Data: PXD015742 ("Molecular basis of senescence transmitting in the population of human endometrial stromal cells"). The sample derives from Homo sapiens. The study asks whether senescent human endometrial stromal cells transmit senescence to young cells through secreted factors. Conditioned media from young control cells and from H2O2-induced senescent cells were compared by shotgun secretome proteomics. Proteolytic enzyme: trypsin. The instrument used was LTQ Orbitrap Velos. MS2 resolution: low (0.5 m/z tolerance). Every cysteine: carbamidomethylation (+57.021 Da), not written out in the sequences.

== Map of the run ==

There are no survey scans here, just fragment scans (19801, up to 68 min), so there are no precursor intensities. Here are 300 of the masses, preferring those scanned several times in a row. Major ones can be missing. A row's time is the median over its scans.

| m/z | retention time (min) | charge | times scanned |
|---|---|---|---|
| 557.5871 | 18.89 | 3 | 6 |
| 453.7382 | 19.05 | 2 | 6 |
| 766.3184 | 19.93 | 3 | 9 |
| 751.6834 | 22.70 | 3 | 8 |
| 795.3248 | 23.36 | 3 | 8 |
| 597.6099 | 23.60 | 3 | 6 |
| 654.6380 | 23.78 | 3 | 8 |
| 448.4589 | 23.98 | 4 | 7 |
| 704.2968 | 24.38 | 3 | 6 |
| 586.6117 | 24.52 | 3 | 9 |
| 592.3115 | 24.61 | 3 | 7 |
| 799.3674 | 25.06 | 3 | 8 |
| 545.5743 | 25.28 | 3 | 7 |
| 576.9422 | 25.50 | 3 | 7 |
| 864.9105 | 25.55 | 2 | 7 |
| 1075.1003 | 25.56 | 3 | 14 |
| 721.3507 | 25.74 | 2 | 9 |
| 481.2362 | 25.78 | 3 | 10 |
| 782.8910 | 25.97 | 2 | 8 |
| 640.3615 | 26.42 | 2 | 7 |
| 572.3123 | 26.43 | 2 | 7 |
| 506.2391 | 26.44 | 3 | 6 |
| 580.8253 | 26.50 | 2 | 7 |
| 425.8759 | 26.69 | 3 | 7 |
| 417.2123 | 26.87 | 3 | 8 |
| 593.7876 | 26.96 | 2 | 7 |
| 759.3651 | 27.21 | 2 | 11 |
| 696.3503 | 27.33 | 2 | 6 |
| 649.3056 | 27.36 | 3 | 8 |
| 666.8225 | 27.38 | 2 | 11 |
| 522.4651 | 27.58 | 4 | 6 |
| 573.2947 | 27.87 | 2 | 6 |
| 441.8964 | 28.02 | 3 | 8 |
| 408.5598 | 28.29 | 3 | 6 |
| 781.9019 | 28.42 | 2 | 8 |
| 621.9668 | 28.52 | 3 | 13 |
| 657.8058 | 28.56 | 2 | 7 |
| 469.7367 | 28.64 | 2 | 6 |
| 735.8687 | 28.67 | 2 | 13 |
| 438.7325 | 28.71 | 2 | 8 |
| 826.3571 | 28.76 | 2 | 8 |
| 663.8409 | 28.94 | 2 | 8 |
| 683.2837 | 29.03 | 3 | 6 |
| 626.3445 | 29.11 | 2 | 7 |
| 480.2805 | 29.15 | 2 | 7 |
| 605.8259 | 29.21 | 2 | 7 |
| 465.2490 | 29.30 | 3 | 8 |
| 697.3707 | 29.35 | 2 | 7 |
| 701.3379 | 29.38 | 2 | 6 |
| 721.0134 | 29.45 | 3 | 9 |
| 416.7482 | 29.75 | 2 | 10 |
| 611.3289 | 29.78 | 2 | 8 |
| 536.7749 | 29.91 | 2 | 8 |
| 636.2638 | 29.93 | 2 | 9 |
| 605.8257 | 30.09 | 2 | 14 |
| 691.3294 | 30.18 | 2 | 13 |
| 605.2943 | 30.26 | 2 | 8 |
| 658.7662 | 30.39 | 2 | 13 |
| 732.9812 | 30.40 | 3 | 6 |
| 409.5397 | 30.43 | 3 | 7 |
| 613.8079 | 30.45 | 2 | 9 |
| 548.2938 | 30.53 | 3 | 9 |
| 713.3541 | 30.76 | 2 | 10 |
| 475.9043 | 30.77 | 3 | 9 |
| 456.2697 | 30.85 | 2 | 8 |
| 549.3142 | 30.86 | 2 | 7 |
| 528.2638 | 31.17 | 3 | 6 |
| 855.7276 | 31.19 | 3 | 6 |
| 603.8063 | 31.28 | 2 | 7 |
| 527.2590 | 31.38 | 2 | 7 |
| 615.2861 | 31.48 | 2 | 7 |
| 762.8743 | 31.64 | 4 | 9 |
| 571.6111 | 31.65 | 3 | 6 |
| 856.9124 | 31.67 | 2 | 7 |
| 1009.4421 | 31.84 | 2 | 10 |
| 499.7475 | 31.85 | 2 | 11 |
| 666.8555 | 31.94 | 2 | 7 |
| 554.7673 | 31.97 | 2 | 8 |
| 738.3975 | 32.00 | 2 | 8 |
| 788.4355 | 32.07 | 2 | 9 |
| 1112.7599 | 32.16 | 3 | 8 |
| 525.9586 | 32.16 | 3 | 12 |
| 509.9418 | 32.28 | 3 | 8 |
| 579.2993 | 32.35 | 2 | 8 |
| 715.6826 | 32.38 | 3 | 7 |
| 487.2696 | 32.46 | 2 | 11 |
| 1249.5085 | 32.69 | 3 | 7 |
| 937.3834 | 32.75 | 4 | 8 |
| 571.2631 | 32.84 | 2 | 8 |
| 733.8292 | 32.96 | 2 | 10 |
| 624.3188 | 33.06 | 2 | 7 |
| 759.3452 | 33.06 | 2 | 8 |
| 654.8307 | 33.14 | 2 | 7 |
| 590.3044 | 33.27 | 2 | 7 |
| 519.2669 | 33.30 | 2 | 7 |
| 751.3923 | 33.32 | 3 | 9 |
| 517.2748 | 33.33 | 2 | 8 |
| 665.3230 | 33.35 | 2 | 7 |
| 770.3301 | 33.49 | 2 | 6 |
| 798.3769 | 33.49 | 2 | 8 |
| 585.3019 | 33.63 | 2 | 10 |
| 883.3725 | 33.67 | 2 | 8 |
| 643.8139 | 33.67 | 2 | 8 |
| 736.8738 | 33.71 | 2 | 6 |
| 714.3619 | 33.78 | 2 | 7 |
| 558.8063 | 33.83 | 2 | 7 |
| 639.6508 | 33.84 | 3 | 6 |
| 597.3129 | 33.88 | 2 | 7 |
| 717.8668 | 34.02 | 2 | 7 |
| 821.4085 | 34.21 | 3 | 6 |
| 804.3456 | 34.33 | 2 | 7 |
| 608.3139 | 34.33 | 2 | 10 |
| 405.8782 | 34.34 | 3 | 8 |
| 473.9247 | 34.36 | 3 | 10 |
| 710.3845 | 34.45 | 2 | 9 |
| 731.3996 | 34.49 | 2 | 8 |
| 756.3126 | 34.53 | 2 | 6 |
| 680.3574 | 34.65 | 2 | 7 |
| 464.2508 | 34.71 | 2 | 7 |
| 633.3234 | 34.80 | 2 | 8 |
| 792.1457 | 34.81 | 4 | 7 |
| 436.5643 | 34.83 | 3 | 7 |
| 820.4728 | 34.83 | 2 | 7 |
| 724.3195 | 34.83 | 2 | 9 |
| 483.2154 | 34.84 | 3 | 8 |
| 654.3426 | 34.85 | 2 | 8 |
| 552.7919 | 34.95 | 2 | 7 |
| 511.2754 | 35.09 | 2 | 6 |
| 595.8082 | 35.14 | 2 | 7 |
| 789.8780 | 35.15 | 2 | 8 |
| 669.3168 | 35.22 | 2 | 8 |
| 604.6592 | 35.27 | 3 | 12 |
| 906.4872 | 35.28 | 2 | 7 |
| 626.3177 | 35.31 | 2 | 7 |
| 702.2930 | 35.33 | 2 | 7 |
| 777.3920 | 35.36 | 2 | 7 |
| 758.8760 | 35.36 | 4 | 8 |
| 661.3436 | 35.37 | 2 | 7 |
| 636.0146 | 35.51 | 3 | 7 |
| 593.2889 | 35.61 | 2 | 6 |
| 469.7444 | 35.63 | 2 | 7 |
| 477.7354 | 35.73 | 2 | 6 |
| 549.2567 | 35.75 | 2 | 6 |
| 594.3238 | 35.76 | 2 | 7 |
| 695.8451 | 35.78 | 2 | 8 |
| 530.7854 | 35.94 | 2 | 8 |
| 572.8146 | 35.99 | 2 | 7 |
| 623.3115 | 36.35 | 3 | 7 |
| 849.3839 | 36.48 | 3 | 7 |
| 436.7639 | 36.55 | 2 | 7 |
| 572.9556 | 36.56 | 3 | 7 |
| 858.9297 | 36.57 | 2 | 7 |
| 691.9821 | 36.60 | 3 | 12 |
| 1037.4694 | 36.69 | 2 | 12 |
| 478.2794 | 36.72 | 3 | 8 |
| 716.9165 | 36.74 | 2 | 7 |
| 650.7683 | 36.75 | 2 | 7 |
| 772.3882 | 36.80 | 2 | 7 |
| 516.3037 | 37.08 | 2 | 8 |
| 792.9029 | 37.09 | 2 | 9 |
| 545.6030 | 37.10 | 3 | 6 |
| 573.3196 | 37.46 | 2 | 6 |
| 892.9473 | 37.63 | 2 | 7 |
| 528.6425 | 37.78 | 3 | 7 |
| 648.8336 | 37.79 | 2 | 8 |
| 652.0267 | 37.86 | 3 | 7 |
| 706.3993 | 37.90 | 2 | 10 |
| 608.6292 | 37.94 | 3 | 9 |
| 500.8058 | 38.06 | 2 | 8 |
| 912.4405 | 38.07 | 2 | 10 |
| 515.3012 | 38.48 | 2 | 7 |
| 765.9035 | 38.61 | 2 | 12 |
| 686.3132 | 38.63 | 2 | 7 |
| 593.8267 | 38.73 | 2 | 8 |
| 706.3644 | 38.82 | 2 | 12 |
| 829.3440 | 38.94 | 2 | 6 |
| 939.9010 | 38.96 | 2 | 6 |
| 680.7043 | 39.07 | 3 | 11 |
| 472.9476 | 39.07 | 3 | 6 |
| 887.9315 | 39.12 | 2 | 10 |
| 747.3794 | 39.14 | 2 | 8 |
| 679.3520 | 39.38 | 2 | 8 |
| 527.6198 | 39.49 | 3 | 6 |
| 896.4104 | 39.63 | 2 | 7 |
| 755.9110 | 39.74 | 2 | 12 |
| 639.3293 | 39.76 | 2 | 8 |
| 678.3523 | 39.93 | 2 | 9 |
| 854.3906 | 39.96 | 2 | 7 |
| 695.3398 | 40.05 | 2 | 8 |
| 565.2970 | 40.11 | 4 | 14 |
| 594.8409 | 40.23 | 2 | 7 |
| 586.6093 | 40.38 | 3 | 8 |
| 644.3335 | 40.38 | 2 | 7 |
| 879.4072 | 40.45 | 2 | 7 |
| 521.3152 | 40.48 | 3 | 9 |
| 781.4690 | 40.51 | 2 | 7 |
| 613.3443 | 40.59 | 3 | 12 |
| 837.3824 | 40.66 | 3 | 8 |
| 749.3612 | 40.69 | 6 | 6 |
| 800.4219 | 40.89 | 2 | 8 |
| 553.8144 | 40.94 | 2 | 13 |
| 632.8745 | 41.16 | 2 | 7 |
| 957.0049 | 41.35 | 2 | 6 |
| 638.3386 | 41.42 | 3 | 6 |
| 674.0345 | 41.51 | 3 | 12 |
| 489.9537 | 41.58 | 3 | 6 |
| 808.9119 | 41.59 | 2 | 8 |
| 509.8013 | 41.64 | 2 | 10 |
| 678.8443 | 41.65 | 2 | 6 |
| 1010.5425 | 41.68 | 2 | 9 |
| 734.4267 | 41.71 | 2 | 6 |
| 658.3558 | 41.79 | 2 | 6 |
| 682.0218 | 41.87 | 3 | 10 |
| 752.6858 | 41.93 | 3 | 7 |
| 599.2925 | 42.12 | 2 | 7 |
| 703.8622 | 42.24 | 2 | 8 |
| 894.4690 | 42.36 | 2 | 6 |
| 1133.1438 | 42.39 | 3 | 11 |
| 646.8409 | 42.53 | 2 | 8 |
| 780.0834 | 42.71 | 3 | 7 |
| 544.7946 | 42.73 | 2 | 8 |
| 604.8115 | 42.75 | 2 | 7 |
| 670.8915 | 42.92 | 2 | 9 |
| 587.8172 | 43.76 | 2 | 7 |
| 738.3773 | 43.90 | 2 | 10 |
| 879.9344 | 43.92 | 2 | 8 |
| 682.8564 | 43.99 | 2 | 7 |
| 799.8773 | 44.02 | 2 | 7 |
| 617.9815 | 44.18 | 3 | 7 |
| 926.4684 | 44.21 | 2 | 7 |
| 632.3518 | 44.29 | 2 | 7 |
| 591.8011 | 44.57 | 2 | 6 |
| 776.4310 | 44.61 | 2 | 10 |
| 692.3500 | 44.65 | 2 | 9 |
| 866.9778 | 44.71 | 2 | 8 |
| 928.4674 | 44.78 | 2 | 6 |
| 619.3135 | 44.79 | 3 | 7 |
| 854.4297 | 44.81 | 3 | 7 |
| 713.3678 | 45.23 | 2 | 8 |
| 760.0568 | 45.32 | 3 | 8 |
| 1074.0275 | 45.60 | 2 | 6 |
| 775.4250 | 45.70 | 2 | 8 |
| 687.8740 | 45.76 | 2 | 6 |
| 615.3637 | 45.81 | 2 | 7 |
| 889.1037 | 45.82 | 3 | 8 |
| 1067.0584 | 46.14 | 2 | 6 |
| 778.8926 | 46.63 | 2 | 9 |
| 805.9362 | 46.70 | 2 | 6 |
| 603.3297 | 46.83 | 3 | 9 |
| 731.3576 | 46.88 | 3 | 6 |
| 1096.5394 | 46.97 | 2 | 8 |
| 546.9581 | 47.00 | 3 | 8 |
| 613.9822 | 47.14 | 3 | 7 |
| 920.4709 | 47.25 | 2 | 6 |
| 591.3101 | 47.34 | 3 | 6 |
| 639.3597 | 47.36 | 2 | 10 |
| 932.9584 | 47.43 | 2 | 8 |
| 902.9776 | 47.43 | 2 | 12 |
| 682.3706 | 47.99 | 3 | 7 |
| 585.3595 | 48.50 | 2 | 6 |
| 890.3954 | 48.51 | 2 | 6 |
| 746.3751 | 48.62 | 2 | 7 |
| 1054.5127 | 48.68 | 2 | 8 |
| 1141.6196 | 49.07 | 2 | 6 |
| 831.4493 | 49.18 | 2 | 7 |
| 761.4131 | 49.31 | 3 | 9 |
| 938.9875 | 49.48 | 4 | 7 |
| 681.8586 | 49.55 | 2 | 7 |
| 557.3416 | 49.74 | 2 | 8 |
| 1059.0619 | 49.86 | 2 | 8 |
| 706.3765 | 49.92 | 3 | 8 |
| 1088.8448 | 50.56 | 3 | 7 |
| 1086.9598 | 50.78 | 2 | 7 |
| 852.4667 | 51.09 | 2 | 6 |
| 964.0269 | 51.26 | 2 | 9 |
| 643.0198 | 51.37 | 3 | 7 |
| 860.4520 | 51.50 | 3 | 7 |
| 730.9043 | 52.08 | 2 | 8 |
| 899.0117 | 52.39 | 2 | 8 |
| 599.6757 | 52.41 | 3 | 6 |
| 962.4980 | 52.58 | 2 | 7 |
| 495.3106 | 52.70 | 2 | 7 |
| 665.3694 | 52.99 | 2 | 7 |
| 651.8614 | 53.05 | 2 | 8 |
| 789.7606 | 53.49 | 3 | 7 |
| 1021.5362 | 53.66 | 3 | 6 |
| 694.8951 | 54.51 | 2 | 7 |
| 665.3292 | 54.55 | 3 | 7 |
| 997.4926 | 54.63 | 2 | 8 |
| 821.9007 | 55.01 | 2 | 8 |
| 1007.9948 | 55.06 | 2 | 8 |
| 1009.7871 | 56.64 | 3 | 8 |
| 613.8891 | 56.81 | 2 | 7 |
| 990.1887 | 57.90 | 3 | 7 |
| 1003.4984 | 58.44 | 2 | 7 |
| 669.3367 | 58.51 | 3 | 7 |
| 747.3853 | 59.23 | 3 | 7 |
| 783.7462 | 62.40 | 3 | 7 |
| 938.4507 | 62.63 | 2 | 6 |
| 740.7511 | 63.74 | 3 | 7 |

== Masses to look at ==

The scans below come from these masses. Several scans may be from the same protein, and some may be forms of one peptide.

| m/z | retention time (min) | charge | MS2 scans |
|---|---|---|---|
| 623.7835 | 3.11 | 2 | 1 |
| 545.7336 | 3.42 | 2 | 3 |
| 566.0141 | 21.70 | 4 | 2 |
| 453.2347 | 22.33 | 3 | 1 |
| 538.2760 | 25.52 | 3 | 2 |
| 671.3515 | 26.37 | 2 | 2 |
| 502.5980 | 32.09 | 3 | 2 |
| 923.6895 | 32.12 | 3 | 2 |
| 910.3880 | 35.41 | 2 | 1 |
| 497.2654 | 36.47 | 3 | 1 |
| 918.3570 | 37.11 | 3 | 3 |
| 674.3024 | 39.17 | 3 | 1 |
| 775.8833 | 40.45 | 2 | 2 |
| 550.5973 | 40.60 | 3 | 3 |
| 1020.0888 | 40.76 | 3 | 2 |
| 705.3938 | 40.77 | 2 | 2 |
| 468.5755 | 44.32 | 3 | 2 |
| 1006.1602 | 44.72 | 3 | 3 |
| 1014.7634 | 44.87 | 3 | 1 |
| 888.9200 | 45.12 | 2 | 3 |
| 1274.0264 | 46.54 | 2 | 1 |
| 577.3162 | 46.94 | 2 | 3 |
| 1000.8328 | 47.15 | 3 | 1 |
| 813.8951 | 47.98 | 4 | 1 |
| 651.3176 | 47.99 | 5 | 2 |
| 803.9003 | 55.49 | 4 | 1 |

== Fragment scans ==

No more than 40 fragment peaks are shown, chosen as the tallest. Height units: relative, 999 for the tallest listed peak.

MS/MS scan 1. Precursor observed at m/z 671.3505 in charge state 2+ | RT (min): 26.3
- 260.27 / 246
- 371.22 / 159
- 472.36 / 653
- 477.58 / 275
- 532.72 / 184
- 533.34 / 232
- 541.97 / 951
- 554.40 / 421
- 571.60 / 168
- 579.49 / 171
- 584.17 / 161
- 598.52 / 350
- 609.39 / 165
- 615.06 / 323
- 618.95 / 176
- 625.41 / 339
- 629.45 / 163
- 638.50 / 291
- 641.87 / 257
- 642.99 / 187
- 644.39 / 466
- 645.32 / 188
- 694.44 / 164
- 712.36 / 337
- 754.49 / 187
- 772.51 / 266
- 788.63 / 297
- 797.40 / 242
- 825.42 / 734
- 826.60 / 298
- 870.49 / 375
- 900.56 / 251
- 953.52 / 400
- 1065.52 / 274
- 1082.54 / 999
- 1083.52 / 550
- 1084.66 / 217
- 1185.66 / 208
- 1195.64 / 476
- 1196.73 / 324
Plausible peptides: {"RHMEASLQELK": "99%"}
Protein: Insulin-like growth factor-binding protein 5 (IGFBP5, P24593)
Assignments: 1082.54 -> b9, 541.97 -> b9^2+, 825.42 -> b7, 1083.52 -> b9 13C, 1195.64 -> b10, 554.40 -> b4, 953.52 -> b8, 598.52 -> b10^2+, 625.41 -> b5, 712.36 -> b6, 1196.73 -> b10 13C, 826.60 -> b7 13C, 788.63 -> y7, 477.58 -> b8^2+, 1065.52 -> b9-NH3, 900.56 -> y8-NH3, 260.27 -> y2, 1185.66 -> y10, 694.44 -> b6-H2O, 371.22 -> y3-H2O

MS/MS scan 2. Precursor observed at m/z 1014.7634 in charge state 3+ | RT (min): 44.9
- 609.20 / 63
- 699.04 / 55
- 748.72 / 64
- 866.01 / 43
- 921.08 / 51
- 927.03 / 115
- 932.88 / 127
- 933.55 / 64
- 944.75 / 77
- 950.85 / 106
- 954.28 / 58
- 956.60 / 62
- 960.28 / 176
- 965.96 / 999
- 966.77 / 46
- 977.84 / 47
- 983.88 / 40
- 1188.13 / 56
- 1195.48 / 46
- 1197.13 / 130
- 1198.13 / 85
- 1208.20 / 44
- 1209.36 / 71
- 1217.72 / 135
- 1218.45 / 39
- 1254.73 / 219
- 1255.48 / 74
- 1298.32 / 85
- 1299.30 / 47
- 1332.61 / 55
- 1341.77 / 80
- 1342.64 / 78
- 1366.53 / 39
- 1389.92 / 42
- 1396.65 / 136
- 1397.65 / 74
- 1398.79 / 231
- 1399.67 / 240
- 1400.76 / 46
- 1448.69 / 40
Plausible peptides: {"YGM[+15.9949]KLPGMEYVDGDFQCHTFDSSNVE": "80%", "YGMKLPGM[+15.9949]EYVDGDFQCHTFDSSNVE": "5%"}
Protein: Insulin-like growth factor-binding protein 5 (IGFBP5, P24593)
Assignments, assuming the first: 965.96 -> b25^3+, 1398.79 -> b24^2+, 1254.73 -> b21^2+, 1217.72 -> y21^2+, 1197.13 -> b20^2+, 932.88 -> b24^3+, 1298.32 -> b22^2+, 1341.77 -> b23^2+, 609.20 -> b5, 1188.13 -> b20-H2O^2+, 1332.61 -> b23-H2O^2+, 1195.48 -> y10

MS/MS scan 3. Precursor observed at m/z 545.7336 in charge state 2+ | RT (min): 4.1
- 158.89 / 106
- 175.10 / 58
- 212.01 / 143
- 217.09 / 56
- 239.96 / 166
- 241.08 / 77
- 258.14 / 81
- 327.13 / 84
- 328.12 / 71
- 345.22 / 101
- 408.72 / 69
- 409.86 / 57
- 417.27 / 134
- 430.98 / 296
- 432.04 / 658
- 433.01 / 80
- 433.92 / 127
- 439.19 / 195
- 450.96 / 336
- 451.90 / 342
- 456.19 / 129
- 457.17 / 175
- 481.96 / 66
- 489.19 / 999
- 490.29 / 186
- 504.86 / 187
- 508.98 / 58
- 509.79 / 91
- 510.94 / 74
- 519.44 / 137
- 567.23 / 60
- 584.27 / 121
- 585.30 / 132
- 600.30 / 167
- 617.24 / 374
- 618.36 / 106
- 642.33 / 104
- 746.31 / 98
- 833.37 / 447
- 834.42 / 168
Plausible peptides: {"QESEQGPCR": "99%"}
Protein: Insulin-like growth factor-binding protein 5 (IGFBP5, P24593)
Assignments: 489.19 -> y4, 432.04 -> y3, 833.37 -> y7, 617.24 -> y5, 490.29 -> y4 13C, 457.17 -> b4-NH3, 834.42 -> y7 13C, 417.27 -> y7^2+, 456.19 -> b4-H2O, 584.27 -> b5-H2O, 618.36 -> y5 13C, 345.22 -> b3, 746.31 -> y6, 327.13 -> b3-H2O, 258.14 -> b2, 433.01 -> y3 13C, 481.96 -> y8^2+, 175.10 -> y1

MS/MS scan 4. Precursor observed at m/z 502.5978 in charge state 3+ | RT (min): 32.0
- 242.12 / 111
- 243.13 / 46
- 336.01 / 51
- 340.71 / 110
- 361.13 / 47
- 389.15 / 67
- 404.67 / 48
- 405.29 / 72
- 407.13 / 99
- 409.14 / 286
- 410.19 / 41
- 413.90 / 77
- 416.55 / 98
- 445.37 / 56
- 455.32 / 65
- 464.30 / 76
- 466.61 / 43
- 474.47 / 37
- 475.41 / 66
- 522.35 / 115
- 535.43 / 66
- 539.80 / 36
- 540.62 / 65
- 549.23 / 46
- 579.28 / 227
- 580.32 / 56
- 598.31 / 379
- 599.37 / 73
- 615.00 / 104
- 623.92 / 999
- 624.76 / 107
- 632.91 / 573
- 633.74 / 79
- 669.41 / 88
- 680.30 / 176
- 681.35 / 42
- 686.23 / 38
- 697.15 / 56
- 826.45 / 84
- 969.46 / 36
Plausible peptides: {"IKPATWETGISM[+15.9949]R": "99%"}
Protein: Neuropilin-1 (NRP1, O14786)
Assignments: 623.92 -> y11-H2O^2+, 632.91 -> y11^2+, 409.14 -> y3, 579.28 -> y5, 680.30 -> y6, 522.35 -> y4, 242.12 -> b2, 669.41 -> a6, 826.45 -> b7, 413.90 -> b7^2+, 464.30 -> b8^2+, 455.32 -> b8-H2O^2+, 580.32 -> y5 13C, 681.35 -> y6 13C

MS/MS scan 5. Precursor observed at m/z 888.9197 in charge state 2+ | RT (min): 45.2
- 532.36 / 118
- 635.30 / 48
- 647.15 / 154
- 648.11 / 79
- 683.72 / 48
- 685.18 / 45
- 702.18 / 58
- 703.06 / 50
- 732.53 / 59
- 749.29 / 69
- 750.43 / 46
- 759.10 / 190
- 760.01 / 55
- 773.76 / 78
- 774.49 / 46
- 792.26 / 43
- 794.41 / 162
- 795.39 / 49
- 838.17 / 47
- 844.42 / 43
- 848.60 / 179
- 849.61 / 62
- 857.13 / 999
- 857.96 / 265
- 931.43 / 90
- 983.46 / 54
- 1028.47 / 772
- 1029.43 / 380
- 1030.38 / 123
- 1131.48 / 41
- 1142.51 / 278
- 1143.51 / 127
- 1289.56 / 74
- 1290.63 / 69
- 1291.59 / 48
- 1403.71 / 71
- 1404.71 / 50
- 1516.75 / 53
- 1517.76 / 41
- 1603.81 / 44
Plausible peptides: {"IM[+15.9949]INFNPHFDLEDR": "99%"}
Protein: Neuropilin-1 (NRP1, O14786)
Assignments: 1028.47 -> y8, 1029.43 -> y8 13C, 1142.51 -> y9, 759.10 -> y12^2+, 794.41 -> y6, 647.15 -> y5, 1143.51 -> y9 13C, 532.36 -> y4, 931.43 -> y7, 648.11 -> y5 13C, 1289.56 -> y10, 1403.71 -> y11, 749.29 -> b6, 1290.63 -> y10 13C, 983.46 -> b8, 1516.75 -> y12, 1404.71 -> y11 13C, 795.39 -> y6 13C, 635.30 -> b5, 1517.76 -> y12 13C

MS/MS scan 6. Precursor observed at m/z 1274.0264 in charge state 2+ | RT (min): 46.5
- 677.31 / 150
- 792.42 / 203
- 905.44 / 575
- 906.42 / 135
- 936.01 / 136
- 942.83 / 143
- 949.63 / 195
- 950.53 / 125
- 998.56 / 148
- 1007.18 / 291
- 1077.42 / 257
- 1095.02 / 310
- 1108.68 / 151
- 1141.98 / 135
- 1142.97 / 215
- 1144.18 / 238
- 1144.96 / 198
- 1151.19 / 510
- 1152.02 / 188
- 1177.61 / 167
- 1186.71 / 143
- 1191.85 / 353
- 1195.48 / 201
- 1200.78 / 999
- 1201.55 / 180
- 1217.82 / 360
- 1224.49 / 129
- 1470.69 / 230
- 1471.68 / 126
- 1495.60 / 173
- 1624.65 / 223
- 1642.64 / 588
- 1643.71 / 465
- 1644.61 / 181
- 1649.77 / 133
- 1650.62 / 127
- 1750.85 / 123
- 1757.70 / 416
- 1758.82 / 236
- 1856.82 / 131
Plausible peptides: {"LPGMEYVDGDFQCHTFDSSNVE": "99%"}
Protein: Insulin-like growth factor-binding protein 5 (IGFBP5, P24593)
Assignments: 1200.78 -> b21^2+, 1642.64 -> y14, 905.44 -> b8, 1151.19 -> b20^2+, 1643.71 -> y14 13C, 1757.70 -> y15, 1217.82 -> y21^2+, 1007.18 -> b17^2+, 1077.42 -> b10, 1758.82 -> y15 13C, 1470.69 -> y12, 1624.65 -> y14-H2O, 1195.48 -> y10, 949.63 -> b16^2+, 1495.60 -> b13-NH3, 906.42 -> b8 13C, 1649.77 -> b14, 1856.82 -> y16, 1224.49 -> b11, 1650.62 -> b14 13C, 1471.68 -> y12 13C, 1750.85 -> b15

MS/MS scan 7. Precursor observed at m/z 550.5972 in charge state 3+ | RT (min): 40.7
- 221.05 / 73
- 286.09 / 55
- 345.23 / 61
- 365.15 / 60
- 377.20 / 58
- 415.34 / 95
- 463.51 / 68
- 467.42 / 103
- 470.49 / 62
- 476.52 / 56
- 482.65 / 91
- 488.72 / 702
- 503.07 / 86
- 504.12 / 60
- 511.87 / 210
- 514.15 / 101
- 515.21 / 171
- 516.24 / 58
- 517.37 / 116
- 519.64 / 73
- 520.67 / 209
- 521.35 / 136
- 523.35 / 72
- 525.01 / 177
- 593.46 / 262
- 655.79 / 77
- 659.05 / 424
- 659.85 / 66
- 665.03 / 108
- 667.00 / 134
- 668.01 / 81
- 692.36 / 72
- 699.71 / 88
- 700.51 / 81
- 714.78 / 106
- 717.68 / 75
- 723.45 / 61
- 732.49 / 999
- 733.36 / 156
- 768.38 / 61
Plausible peptides: {"DAMENEMRTQLRR": "75%"}
Protein: MICOS complex subunit MIC60 (IMMT, Q16891), if the peptide is right
Assignments: 732.49 -> y11^2+, 488.72 -> y11^3+, 593.46 -> y9-H2O^2+, 667.00 -> y10^2+, 415.34 -> y6^2+

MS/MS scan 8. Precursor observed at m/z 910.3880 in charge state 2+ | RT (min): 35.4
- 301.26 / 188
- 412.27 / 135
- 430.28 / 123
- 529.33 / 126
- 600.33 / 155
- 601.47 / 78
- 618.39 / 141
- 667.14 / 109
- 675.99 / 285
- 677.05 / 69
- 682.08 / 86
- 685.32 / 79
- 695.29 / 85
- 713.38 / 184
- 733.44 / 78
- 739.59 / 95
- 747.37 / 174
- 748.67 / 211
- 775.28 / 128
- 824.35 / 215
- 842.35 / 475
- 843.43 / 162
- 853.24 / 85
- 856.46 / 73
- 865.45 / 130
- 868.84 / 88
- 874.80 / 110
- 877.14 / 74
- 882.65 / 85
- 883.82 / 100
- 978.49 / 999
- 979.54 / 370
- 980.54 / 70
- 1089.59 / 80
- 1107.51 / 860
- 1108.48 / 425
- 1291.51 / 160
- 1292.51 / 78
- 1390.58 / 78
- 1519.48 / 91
Plausible peptides: {"M[+15.9949]EEEM[+15.9949]QPAEEGPSVPK": "90%"}
Protein: BEN domain-containing protein 4 (BEND4, Q6ZU67)
Assignments: 978.49 -> b8, 1107.51 -> b9, 842.35 -> y8, 1108.48 -> b9 13C, 979.54 -> b8 13C, 824.35 -> y8-H2O, 713.38 -> y7, 843.43 -> y8 13C, 412.27 -> y4-H2O, 430.28 -> y4, 682.08 -> b5, 695.29 -> y7-H2O, 1089.59 -> b9-H2O, 1390.58 -> b12

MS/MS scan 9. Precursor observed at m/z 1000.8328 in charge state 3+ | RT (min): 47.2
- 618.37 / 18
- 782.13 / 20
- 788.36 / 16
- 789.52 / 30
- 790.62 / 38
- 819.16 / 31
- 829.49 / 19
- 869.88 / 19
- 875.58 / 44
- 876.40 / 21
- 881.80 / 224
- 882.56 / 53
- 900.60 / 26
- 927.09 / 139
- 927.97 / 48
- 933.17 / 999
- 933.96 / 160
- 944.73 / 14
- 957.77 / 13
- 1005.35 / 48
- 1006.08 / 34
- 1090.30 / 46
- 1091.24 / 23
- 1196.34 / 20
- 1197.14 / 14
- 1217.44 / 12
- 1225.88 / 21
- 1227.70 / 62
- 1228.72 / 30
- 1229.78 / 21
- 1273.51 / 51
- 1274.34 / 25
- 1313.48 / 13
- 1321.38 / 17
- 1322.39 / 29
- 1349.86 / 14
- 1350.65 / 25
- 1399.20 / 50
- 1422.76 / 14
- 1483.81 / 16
Plausible peptides: {"GFPGPPGPDGLPGSMGPPGTPSVDHGFLVTR": "90%"}
Protein: Collagen alpha-1(IV) chain (COL4A1, P02462)
Assignments: 933.17 -> y29^3+, 881.80 -> y27^3+, 927.09 -> b21-H2O^2+ or y29-H2O^3+, 1227.70 -> y11, 1005.35 -> y20^2+, 1090.30 -> y22^2+, 790.62 -> y15^2+, 819.16 -> y16^2+, 1228.72 -> y11 13C, 900.60 -> y28^3+, 1196.34 -> y24^2+

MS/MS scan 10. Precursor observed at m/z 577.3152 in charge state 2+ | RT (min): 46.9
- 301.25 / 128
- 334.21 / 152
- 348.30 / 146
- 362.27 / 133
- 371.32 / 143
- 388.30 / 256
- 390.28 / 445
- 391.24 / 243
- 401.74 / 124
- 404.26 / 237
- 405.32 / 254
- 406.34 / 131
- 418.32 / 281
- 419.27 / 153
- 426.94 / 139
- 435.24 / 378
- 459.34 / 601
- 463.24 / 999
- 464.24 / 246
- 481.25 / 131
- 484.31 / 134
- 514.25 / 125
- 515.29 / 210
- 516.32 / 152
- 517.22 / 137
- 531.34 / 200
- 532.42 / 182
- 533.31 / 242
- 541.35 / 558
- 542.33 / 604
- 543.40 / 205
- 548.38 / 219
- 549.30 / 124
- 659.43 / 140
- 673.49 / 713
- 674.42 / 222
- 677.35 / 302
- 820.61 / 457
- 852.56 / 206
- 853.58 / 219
Plausible peptides: {"EGFFLTAQLK": "99%"}
Protein: Thrombospondin-2 (THBS2, P35442)
Assignments: 463.24 -> b4-H2O, 673.49 -> y6, 459.34 -> y4, 820.61 -> y7, 677.35 -> b6-H2O, 388.30 -> y3, 464.24 -> b4-H2O 13C, 674.42 -> y6 13C, 334.21 -> b3, 371.32 -> y3-NH3, 484.31 -> y8^2+, 481.25 -> b4

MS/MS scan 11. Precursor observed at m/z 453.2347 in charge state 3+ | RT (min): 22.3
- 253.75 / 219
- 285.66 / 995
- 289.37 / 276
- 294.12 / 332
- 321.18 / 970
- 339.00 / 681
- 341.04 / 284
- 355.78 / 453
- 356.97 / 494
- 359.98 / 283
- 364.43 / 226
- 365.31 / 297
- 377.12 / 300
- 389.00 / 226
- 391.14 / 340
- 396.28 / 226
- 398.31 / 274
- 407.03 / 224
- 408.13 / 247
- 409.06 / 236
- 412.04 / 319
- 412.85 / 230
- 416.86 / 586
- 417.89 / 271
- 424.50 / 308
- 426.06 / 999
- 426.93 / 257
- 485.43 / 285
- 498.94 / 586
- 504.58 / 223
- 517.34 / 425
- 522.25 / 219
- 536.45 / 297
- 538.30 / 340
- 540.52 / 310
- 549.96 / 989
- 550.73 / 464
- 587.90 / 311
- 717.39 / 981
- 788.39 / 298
Compared with scan 1, this peptide measures about 16.00 Da heavier. Recurring here: that scan's y7. Moved by the same mass, divided by the ion's charge: that scan's b8^2+ to 485.43, b9^2+ to 549.96.
Plausible peptides: {"RHM[+15.9949]EASLQELK": "99%"}
Protein: Insulin-like growth factor-binding protein 5 (IGFBP5, P24593)
Assignments: 285.66 -> b4^2+, 549.96 -> b9^2+, 717.39 -> y6, 321.18 -> b5^2+, 517.34 -> y4, 294.12 -> b2, 788.39 -> y7, 485.43 -> b8^2+, 389.00 -> y3

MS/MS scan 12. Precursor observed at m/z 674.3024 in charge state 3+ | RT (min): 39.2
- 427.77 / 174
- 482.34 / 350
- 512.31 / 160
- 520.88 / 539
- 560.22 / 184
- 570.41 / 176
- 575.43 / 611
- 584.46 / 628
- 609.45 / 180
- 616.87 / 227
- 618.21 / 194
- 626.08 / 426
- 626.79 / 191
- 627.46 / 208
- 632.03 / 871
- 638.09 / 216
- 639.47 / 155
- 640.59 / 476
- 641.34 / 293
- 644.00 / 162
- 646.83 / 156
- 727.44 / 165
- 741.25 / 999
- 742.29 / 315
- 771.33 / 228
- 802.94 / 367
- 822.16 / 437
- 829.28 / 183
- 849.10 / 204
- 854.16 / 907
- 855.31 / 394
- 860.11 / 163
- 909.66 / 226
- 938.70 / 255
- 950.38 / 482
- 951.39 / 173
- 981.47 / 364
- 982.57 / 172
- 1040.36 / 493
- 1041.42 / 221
Plausible peptides: {"THYGPGTGPIWLDDM[+15.9949]GCK": "90%"}
Protein: Soluble scavenger receptor cysteine-rich domain-containing protein SSC5D (SSC5D, A1L4H1)
Assignments: 741.25 -> y6, 854.16 -> y7, 584.46 -> b11^2+, 575.43 -> b11-H2O^2+, 520.88 -> y8^2+, 1040.36 -> y8, 640.59 -> y17^3+ or b12^2+, 626.08 -> y5 or y10^2+, 855.31 -> y7 13C, 981.47 -> b10, 482.34 -> b10-H2O^2+, 742.29 -> y6 13C, 771.33 -> b8, 616.87 -> y10-H2O^2+, 1041.42 -> y8 13C, 829.28 -> b15^2+, 427.77 -> y7^2+, 982.57 -> b10 13C

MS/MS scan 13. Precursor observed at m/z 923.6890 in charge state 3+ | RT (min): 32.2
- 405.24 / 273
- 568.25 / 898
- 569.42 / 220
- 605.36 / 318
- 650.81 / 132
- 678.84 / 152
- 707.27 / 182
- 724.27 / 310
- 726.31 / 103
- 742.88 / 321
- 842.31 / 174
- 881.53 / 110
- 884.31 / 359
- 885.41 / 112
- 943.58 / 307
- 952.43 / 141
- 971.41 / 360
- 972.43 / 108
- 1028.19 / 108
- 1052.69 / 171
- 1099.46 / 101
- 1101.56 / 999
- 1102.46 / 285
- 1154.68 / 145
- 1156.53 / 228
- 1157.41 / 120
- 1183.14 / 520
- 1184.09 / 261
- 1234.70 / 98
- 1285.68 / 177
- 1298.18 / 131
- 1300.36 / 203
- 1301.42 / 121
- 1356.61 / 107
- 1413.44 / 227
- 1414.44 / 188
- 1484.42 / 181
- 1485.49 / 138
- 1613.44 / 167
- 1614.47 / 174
Plausible peptides: {"EPGCGCCM[+15.9949]TCALAEGQSCGVYTER": "90%"}
Protein: Insulin-like growth factor-binding protein 5 (IGFBP5, P24593)
Assignments: 1101.56 -> b20^2+, 568.25 -> y4, 1183.14 -> b21^2+, 971.41 -> y8, 884.31 -> y7, 742.88 -> b13^2+, 724.27 -> y6, 943.58 -> b17^2+, 405.24 -> y3, 1156.53 -> y10, 1413.44 -> b12, 569.42 -> y4 13C, 1300.36 -> b11, 1414.44 -> b12 13C, 707.27 -> b12^2+ or y6-NH3, 1484.42 -> b13, 1285.68 -> y11, 1614.47 -> b14 13C, 1613.44 -> b14, 678.84 -> y12^2+, 1485.49 -> b13 13C, 650.81 -> b11^2+, 1298.18 -> b23^2+, 1301.42 -> b11 13C, 1157.41 -> y10 13C, 885.41 -> y7 13C, 972.43 -> y8 13C, 1356.61 -> y12, 726.31 -> y13-H2O^2+, 1099.46 -> y9

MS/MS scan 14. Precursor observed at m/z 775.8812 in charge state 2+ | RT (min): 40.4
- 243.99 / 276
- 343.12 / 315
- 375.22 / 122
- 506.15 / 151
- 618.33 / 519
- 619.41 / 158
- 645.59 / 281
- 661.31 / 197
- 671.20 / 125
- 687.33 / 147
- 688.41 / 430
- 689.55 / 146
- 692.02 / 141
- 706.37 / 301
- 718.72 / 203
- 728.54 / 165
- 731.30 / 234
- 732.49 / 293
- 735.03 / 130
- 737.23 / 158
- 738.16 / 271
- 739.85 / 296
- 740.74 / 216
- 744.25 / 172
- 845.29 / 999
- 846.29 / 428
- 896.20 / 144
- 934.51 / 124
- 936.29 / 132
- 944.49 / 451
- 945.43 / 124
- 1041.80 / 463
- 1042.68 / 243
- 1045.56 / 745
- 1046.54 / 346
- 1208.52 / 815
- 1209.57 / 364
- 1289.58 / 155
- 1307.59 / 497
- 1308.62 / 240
Plausible peptides: {"DQVYTVNLNEMPK": "99%"}
Protein: Semaphorin-6D (SEMA6D, Q8NFY4)
Assignments: 845.29 -> y7, 1208.52 -> y10, 1045.56 -> y9, 618.33 -> y5, 1307.59 -> y11, 944.49 -> y8, 688.41 -> b6-H2O, 846.29 -> y7 13C, 1209.57 -> y10 13C, 1046.54 -> y9 13C, 343.12 -> b3, 706.37 -> b6, 243.99 -> b2 or y2, 1308.62 -> y11 13C, 731.30 -> y6, 718.72 -> y12^2+, 619.41 -> y5 13C, 1289.58 -> b11-H2O or y11-H2O, 506.15 -> b4, 689.55 -> b6-H2O 13C, 945.43 -> y8 13C, 375.22 -> y3

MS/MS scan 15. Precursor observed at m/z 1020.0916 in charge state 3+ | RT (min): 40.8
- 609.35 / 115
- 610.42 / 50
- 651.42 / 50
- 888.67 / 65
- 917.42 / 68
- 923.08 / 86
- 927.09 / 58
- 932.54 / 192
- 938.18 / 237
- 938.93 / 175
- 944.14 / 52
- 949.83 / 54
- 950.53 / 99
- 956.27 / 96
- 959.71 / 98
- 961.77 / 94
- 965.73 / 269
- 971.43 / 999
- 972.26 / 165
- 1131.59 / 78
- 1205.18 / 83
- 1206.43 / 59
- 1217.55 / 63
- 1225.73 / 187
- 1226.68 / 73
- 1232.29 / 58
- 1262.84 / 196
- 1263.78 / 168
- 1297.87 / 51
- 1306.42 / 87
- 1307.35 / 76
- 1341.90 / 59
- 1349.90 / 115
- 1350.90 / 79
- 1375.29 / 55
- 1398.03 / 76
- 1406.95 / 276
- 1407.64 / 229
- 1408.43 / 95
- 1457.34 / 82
Compared with scan 6, the neutral mass is about 511.21 Da heavier. Shifted by that mass, divided by the ion's charge: that scan's b16^2+ to 1205.18 (b20^2+ here), b17^2+ to 1262.84 (b21^2+ here), b20^2+ to 1406.95 (b24^2+ here).
Plausible peptides: {"YGM[+15.9949]KLPGM[+15.9949]EYVDGDFQCHTFDSSNVE": "90%"}
Protein: Insulin-like growth factor-binding protein 5 (IGFBP5, P24593)
Assignments: 971.43 -> b25^3+, 1406.95 -> b24^2+, 938.18 -> b24^3+, 1262.84 -> b21^2+, 932.54 -> b16^2+, 1225.73 -> y21^2+, 1349.90 -> b23^2+, 609.35 -> b5, 1306.42 -> b22^2+ or y11-NH3, 1205.18 -> b20^2+, 1131.59 -> b19^2+, 610.42 -> b5 13C, 651.42 -> b11^2+

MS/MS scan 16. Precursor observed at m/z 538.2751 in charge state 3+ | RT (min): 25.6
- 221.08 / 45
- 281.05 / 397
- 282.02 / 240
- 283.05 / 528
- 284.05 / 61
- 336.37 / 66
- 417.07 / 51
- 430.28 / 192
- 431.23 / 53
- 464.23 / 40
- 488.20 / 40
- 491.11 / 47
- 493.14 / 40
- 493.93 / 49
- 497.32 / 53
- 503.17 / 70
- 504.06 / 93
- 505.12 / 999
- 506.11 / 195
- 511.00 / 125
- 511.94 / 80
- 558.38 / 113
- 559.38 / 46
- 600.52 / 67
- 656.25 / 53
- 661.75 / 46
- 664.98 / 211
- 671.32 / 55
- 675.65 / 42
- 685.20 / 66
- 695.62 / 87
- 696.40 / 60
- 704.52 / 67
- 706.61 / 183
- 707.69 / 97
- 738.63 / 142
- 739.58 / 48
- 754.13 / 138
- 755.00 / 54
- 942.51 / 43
Plausible peptides: {"HM[+15.9949]EASLQELKASPR": "99%"}
Protein: Insulin-like growth factor-binding protein 5 (IGFBP5, P24593)
Assignments: 664.98 -> y12^2+, 430.28 -> y4, 738.63 -> y13^2+, 558.38 -> y5, 600.52 -> y11^2+, 336.37 -> y6^2+, 685.20 -> b6, 431.23 -> y4 13C, 559.38 -> y5 13C, 942.51 -> b8

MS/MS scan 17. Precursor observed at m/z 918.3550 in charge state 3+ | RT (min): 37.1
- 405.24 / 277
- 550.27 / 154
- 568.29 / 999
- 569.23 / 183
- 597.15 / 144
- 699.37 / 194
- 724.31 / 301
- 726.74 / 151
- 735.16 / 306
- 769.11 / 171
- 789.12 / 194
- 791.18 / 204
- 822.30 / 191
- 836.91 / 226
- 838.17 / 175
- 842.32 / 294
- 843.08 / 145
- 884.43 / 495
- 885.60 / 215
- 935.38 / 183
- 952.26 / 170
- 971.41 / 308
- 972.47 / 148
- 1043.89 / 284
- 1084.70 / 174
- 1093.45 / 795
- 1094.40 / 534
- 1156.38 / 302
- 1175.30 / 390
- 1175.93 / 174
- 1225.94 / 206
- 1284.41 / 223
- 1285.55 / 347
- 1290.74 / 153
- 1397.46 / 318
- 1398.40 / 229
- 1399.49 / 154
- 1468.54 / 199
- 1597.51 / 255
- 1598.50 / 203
Against scan 13, the neutral mass is about 16.00 Da lighter. Shared peaks include scan 13's y3, y4, y6, y7, y8, y10 and y11. Shifted by that mass, divided by the ion's charge: scan 13's b11 to 1284.41, b12 to 1397.46, b13 to 1468.54, b14 to 1597.51, b17^2+ to 935.38.
Plausible peptides: {"EPGCGCCMTCALAEGQSCGVYTER": "90%"}
Protein: Insulin-like growth factor-binding protein 5 (IGFBP5, P24593)
Assignments: 568.29 -> y4, 1093.45 -> b20^2+, 884.43 -> y7, 1175.30 -> b21^2+, 1285.55 -> y11, 1397.46 -> b12, 971.41 -> y8, 735.16 -> b13^2+ or y13^2+, 1156.38 -> y10, 724.31 -> y6, 842.32 -> y15-NH3^2+ or y15-H2O^2+, 1043.89 -> b19^2+, 405.24 -> y3, 1597.51 -> b14, 1398.40 -> b12 13C, 1284.41 -> b11, 885.60 -> y7 13C, 1225.94 -> b22^2+, 1598.50 -> b14 13C, 1468.54 -> b13, 699.37 -> b12^2+, 569.23 -> y4 13C, 935.38 -> b17^2+, 952.26 -> b8, 550.27 -> y4-H2O or y9^2+, 972.47 -> y8 13C

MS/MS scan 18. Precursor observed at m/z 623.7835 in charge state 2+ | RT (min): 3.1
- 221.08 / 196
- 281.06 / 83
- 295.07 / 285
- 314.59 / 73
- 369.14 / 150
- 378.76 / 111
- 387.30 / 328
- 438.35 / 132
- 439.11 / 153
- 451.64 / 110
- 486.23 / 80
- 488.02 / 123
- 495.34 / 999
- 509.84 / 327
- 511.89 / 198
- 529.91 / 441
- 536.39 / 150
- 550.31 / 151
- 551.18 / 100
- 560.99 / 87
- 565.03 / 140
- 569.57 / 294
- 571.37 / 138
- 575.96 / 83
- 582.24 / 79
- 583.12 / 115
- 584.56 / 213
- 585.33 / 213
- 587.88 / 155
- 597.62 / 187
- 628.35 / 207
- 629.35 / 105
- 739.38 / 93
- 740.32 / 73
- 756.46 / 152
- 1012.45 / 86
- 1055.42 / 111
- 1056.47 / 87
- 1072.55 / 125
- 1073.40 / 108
Plausible peptides: {"QESEQGPCRR": "99%"}
Protein: Insulin-like growth factor-binding protein 5 (IGFBP5, P24593)
Assignments: 495.34 -> y8^2+, 387.30 -> y6^2+, 628.35 -> y5-NH3, 756.46 -> b7, 571.37 -> y4-NH3, 1072.55 -> b9, 1055.42 -> b9-NH3, 629.35 -> y5-NH3 13C, 739.38 -> b7-NH3, 1056.47 -> b9-NH3 13C, 486.23 -> y8-H2O^2+

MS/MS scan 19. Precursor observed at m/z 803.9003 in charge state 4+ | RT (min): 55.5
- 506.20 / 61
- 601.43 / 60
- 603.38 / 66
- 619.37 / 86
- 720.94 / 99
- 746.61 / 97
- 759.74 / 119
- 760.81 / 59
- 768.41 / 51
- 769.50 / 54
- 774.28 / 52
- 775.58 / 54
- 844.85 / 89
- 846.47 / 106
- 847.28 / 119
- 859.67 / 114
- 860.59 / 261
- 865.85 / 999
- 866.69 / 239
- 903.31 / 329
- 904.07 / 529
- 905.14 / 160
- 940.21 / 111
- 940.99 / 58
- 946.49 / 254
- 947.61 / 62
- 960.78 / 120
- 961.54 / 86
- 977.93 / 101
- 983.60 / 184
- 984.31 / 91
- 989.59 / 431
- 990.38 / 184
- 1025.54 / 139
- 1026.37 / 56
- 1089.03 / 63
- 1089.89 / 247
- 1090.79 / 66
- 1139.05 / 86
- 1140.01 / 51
Plausible peptides: {"SCEELGNM[+15.9949]VQELSGLHVLVNQLSENLKR": "90%"}
Protein: Thrombospondin-2 (THBS2, P35442)
Assignments: 865.85 -> y23^3+, 904.07 -> y16^2+, 989.59 -> y26^3+, 903.31 -> y24^3+, 860.59 -> y15^2+, 946.49 -> y25^3+, 1025.54 -> y18^2+, 960.78 -> y17^2+, 759.74 -> y20^3+, 859.67 -> y7 or y23-H2O^3+, 746.61 -> y6, 1139.05 -> y20^2+, 619.37 -> b5, 1089.03 -> y19^2+, 506.20 -> b4, 775.58 -> y13^2+

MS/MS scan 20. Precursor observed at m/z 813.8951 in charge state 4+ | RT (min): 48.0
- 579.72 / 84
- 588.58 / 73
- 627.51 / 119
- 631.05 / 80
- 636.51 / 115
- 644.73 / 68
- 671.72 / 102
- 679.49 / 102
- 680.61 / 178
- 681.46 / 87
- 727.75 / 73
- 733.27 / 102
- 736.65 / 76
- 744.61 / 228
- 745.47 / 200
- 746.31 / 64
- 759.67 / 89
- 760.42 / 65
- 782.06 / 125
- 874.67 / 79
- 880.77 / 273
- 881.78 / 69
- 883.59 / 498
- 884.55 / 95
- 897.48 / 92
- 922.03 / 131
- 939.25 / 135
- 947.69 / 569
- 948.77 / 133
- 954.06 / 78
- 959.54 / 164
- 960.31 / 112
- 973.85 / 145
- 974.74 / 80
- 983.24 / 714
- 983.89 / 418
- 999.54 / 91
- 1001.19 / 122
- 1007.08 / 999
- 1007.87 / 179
Plausible peptides: {"AYAANSHQGQM[+15.9949]LAQYIESFTQGSIEAHKR": "90%"}
Protein: Dipeptidyl peptidase 3 (DPP3, Q9NY33)
Assignments: 1007.08 -> y27^3+, 983.24 -> y17^2+, 947.69 -> y16^2+, 883.59 -> y15^2+, 744.61 -> b14^2+, 897.48 -> y8, 644.73 -> b12^2+

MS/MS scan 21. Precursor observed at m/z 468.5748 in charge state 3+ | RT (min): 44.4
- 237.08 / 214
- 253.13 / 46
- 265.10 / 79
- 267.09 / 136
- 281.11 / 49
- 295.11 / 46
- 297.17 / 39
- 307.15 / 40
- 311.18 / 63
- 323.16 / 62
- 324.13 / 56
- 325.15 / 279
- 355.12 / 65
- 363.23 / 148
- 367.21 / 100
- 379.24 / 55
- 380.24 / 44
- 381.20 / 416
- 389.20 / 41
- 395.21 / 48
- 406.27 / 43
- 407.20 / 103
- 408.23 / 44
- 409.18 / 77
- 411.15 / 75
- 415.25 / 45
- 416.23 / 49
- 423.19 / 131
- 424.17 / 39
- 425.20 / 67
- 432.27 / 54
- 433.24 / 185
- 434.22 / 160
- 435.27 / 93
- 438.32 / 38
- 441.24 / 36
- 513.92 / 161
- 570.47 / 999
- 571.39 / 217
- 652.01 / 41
Plausible peptides: {"VSHGWLYEGLSR": "90%"}
Protein: Src-like-adapter 2 (SLA2, Q9H6Q3)
Assignments: 381.20 -> b4, 432.27 -> y4

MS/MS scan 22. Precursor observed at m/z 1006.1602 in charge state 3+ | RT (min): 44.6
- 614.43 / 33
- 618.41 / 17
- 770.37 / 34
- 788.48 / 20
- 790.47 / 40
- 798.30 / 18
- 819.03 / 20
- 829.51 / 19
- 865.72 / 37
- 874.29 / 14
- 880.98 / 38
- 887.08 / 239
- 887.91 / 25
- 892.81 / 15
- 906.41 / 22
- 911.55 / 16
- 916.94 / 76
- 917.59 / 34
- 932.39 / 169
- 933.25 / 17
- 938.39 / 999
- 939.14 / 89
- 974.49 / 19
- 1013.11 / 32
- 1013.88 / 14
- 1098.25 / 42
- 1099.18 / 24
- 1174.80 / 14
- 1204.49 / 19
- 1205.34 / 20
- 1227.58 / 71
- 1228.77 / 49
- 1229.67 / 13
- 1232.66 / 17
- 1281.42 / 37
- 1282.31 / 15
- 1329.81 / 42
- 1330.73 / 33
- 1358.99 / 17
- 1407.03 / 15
Relative to scan 9, this peptide measures about 15.98 Da heavier. Recurring here: that scan's y11 and y15^2+. Moved by the same mass, divided by the ion's charge: that scan's y20^2+ to 1013.11, y22^2+ to 1098.25, y29^3+ to 938.39.
Plausible peptides: {"GFPGPPGPDGLPGSM[+15.9949]GPPGTPSVDHGFLVTR": "90%"}
Protein: Collagen alpha-1(IV) chain (COL4A1, P02462)
Assignments: 938.39 -> y29^3+, 887.08 -> y27^3+ or b20-NH3^2+, 932.39 -> y29-H2O^3+, 1227.58 -> y11, 1228.77 -> y11 13C, 1098.25 -> y22^2+, 1329.81 -> y27^2+, 790.47 -> y15^2+, 1281.42 -> y26^2+, 614.43 -> y11^2+, 1013.11 -> y20^2+

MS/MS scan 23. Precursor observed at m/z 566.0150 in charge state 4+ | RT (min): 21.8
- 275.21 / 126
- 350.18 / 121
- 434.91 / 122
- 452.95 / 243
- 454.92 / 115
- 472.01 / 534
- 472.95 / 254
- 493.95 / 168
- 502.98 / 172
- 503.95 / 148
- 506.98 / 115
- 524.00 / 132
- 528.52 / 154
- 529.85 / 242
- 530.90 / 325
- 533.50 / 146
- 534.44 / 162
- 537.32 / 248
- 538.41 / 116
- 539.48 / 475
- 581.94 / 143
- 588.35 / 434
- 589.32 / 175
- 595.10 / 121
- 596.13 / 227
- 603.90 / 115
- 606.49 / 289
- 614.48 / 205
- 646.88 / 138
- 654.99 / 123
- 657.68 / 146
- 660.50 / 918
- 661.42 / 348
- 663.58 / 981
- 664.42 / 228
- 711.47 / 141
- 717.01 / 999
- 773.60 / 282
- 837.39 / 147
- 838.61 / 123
Plausible peptides: {"LCM[+15.9949]VRPCEQEPEQPTDKK": "99%"}
Protein: CCN family member 3 (CCN3, P48745)
Assignments: 717.01 -> y17^3+, 663.58 -> y16^3+, 660.50 -> b10^2+, 472.01 -> y8^2+, 588.35 -> y5, 773.60 -> b12^2+ or b6, 596.13 -> b9^2+, 614.48 -> y15^3+, 589.32 -> y5 13C, 837.39 -> b13^2+, 275.21 -> y2

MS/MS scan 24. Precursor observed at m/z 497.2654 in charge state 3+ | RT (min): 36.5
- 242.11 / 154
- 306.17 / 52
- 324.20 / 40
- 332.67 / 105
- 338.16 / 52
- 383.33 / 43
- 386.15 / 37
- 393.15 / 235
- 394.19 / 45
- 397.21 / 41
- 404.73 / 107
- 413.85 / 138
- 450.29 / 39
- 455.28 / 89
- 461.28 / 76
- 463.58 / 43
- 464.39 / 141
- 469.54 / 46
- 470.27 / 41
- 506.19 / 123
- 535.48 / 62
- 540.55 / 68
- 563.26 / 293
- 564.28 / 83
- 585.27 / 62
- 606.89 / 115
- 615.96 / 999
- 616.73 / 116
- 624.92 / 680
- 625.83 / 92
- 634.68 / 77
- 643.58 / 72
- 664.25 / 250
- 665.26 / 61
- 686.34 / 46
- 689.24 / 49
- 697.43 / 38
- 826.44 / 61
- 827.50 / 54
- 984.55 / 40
Compared with scan 4, the neutral mass is about 16.00 Da lighter. Recurring here: that scan's b2, b7, b7^2+ and b8^2+. Moved by the same mass, divided by the ion's charge: that scan's y3 to 393.15, y4 to 506.19, y5 to 563.26, y6 to 664.25, y11^2+ to 624.92.
Plausible peptides: {"IKPATWETGISMR": "99%"}
Protein: Neuropilin-1 (NRP1, O14786)
Assignments: 615.96 -> y11-H2O^2+, 624.92 -> y11^2+, 563.26 -> y5, 664.25 -> y6, 393.15 -> y3, 242.11 -> b2, 464.39 -> b8^2+, 413.85 -> b7^2+, 506.19 -> y4, 404.73 -> b7-H2O^2+, 332.67 -> y6^2+, 455.28 -> b8-H2O^2+, 564.28 -> y5 13C, 665.26 -> y6 13C, 826.44 -> b7, 306.17 -> y2, 394.19 -> y3 13C, 397.21 -> y7^2+, 984.55 -> b9, 697.43 -> b6

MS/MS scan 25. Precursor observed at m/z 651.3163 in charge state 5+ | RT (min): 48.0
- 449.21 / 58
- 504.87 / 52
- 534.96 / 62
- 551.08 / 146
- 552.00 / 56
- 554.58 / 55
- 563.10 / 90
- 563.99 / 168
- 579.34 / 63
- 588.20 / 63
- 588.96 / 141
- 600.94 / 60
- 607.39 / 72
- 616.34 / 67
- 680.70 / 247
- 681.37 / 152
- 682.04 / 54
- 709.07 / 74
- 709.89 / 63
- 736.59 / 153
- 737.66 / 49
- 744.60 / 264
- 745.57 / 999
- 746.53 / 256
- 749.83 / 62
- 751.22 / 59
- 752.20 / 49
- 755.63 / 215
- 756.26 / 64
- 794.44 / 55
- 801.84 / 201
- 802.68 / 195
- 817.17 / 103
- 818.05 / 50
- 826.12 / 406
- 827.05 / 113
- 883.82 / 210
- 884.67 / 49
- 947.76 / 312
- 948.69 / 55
Same neutral mass as scan 20, in a different charge state and at about the same time. Recurring here: scan 20's b14^2+, y15^2+ and y16^2+.
Plausible peptides: {"AYAANSHQGQM[+15.9949]LAQYIESFTQGSIEAHKR": "90%"}
Protein: Dipeptidyl peptidase 3 (DPP3, Q9NY33)
Assignments: 745.57 -> y13^2+, 826.12 -> b15^2+, 947.76 -> y16^2+, 744.60 -> b14^2+, 680.70 -> b13^2+ or y12^2+, 883.82 -> y15^2+, 801.84 -> y14^2+, 563.99 -> y10^2+

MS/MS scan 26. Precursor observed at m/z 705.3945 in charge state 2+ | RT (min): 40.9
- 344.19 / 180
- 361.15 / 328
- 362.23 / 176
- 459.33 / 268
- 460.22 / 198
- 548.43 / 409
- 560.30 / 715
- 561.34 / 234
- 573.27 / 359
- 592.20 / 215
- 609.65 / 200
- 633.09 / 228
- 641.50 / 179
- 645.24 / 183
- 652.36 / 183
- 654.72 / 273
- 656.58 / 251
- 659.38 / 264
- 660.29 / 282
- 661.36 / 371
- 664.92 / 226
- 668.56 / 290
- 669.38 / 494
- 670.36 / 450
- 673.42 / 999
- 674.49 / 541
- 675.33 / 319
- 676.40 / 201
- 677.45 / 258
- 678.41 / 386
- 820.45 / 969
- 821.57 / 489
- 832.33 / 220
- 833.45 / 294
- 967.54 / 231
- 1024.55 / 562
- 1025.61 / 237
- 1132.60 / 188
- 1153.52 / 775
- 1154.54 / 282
Compared with scan 10, this peptide measures about 256.16 Da heavier. Recurring here: scan 10's y4, y6 and y7.
Plausible peptides: {"QKEGFFLTAQLK": "99%"}
Protein: Thrombospondin-2 (THBS2, P35442)
Assignments: 673.42 -> y6, 820.45 -> y7, 1153.52 -> y10, 560.30 -> y5, 1024.55 -> y9, 674.49 -> y6 13C, 821.57 -> y7 13C, 573.27 -> b5-NH3, 833.45 -> b7-NH3, 1154.54 -> y10 13C, 459.33 -> y4, 1025.61 -> y9 13C, 561.34 -> y5 13C, 967.54 -> y8, 832.33 -> b7-H2O, 1132.60 -> b10-H2O, 641.50 -> y11^2+

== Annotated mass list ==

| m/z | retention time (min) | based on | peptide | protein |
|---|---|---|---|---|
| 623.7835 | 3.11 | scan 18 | QESEQGPCRR | IGFBP5 |
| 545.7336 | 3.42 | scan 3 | QESEQGPCR | IGFBP5 |
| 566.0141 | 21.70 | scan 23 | LCM[+15.9949]VRPCEQEPEQPTDKK | CCN3 |
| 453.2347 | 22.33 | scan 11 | RHM[+15.9949]EASLQELK | IGFBP5 |
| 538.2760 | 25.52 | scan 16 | HM[+15.9949]EASLQELKASPR | IGFBP5 |
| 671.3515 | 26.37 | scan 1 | RHMEASLQELK | IGFBP5 |
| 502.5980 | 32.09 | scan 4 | IKPATWETGISM[+15.9949]R | NRP1 |
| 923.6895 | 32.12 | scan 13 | EPGCGCCM[+15.9949]TCALAEGQSCGVYTER | IGFBP5 |
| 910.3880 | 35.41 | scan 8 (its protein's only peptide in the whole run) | M[+15.9949]EEEM[+15.9949]QPAEEGPSVPK | BEND4 (rests on one peptide) |
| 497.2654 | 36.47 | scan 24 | IKPATWETGISMR | NRP1 |
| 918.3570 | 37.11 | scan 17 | EPGCGCCMTCALAEGQSCGVYTER | IGFBP5 |
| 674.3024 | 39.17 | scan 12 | THYGPGTGPIWLDDM[+15.9949]GCK | SSC5D |
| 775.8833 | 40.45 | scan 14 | DQVYTVNLNEMPK | SEMA6D |
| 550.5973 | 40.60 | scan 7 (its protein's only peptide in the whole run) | DAMENEMRTQLRR (uncertain) | IMMT, if the peptide is right (rests on one peptide) |
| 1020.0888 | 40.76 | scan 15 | YGM[+15.9949]KLPGM[+15.9949]EYVDGDFQCHTFDSSNVE | IGFBP5 |
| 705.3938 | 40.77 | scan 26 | QKEGFFLTAQLK | THBS2 |
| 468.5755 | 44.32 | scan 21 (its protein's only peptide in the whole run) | VSHGWLYEGLSR | SLA2 (rests on one peptide) |
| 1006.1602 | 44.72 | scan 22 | GFPGPPGPDGLPGSM[+15.9949]GPPGTPSVDHGFLVTR | COL4A1 |
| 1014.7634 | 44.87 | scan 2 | YGM[+15.9949]KLPGMEYVDGDFQCHTFDSSNVE (site uncertain) | IGFBP5 |
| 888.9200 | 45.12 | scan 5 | IM[+15.9949]INFNPHFDLEDR | NRP1 |
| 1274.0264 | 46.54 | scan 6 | LPGMEYVDGDFQCHTFDSSNVE | IGFBP5 |
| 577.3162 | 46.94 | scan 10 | EGFFLTAQLK | THBS2 |
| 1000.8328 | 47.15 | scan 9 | GFPGPPGPDGLPGSMGPPGTPSVDHGFLVTR | COL4A1 |
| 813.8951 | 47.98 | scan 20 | AYAANSHQGQM[+15.9949]LAQYIESFTQGSIEAHKR | DPP3 |
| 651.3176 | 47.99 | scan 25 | AYAANSHQGQM[+15.9949]LAQYIESFTQGSIEAHKR | DPP3 |
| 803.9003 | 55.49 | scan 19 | SCEELGNM[+15.9949]VQELSGLHVLVNQLSENLKR | THBS2 |

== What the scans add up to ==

- Scans 1, 2, 3, 6, 11, 13, 15, 16, 17 and 18: 7 peptides of Insulin-like growth factor-binding protein 5 (IGFBP5, P24593). These scans cover residues 50-73, 185-208 and 247-272 of its 272 residues.
- Scans 4, 5 and 24: 2 peptides of Neuropilin-1 (NRP1, O14786). These scans cover residues 67-80 and 406-418 of its 923 residues.
- Scans 10, 19 and 26: 3 peptides of Thrombospondin-2 (THBS2, P35442). These scans cover residues 80-91 and 269-296 of its 1172 residues.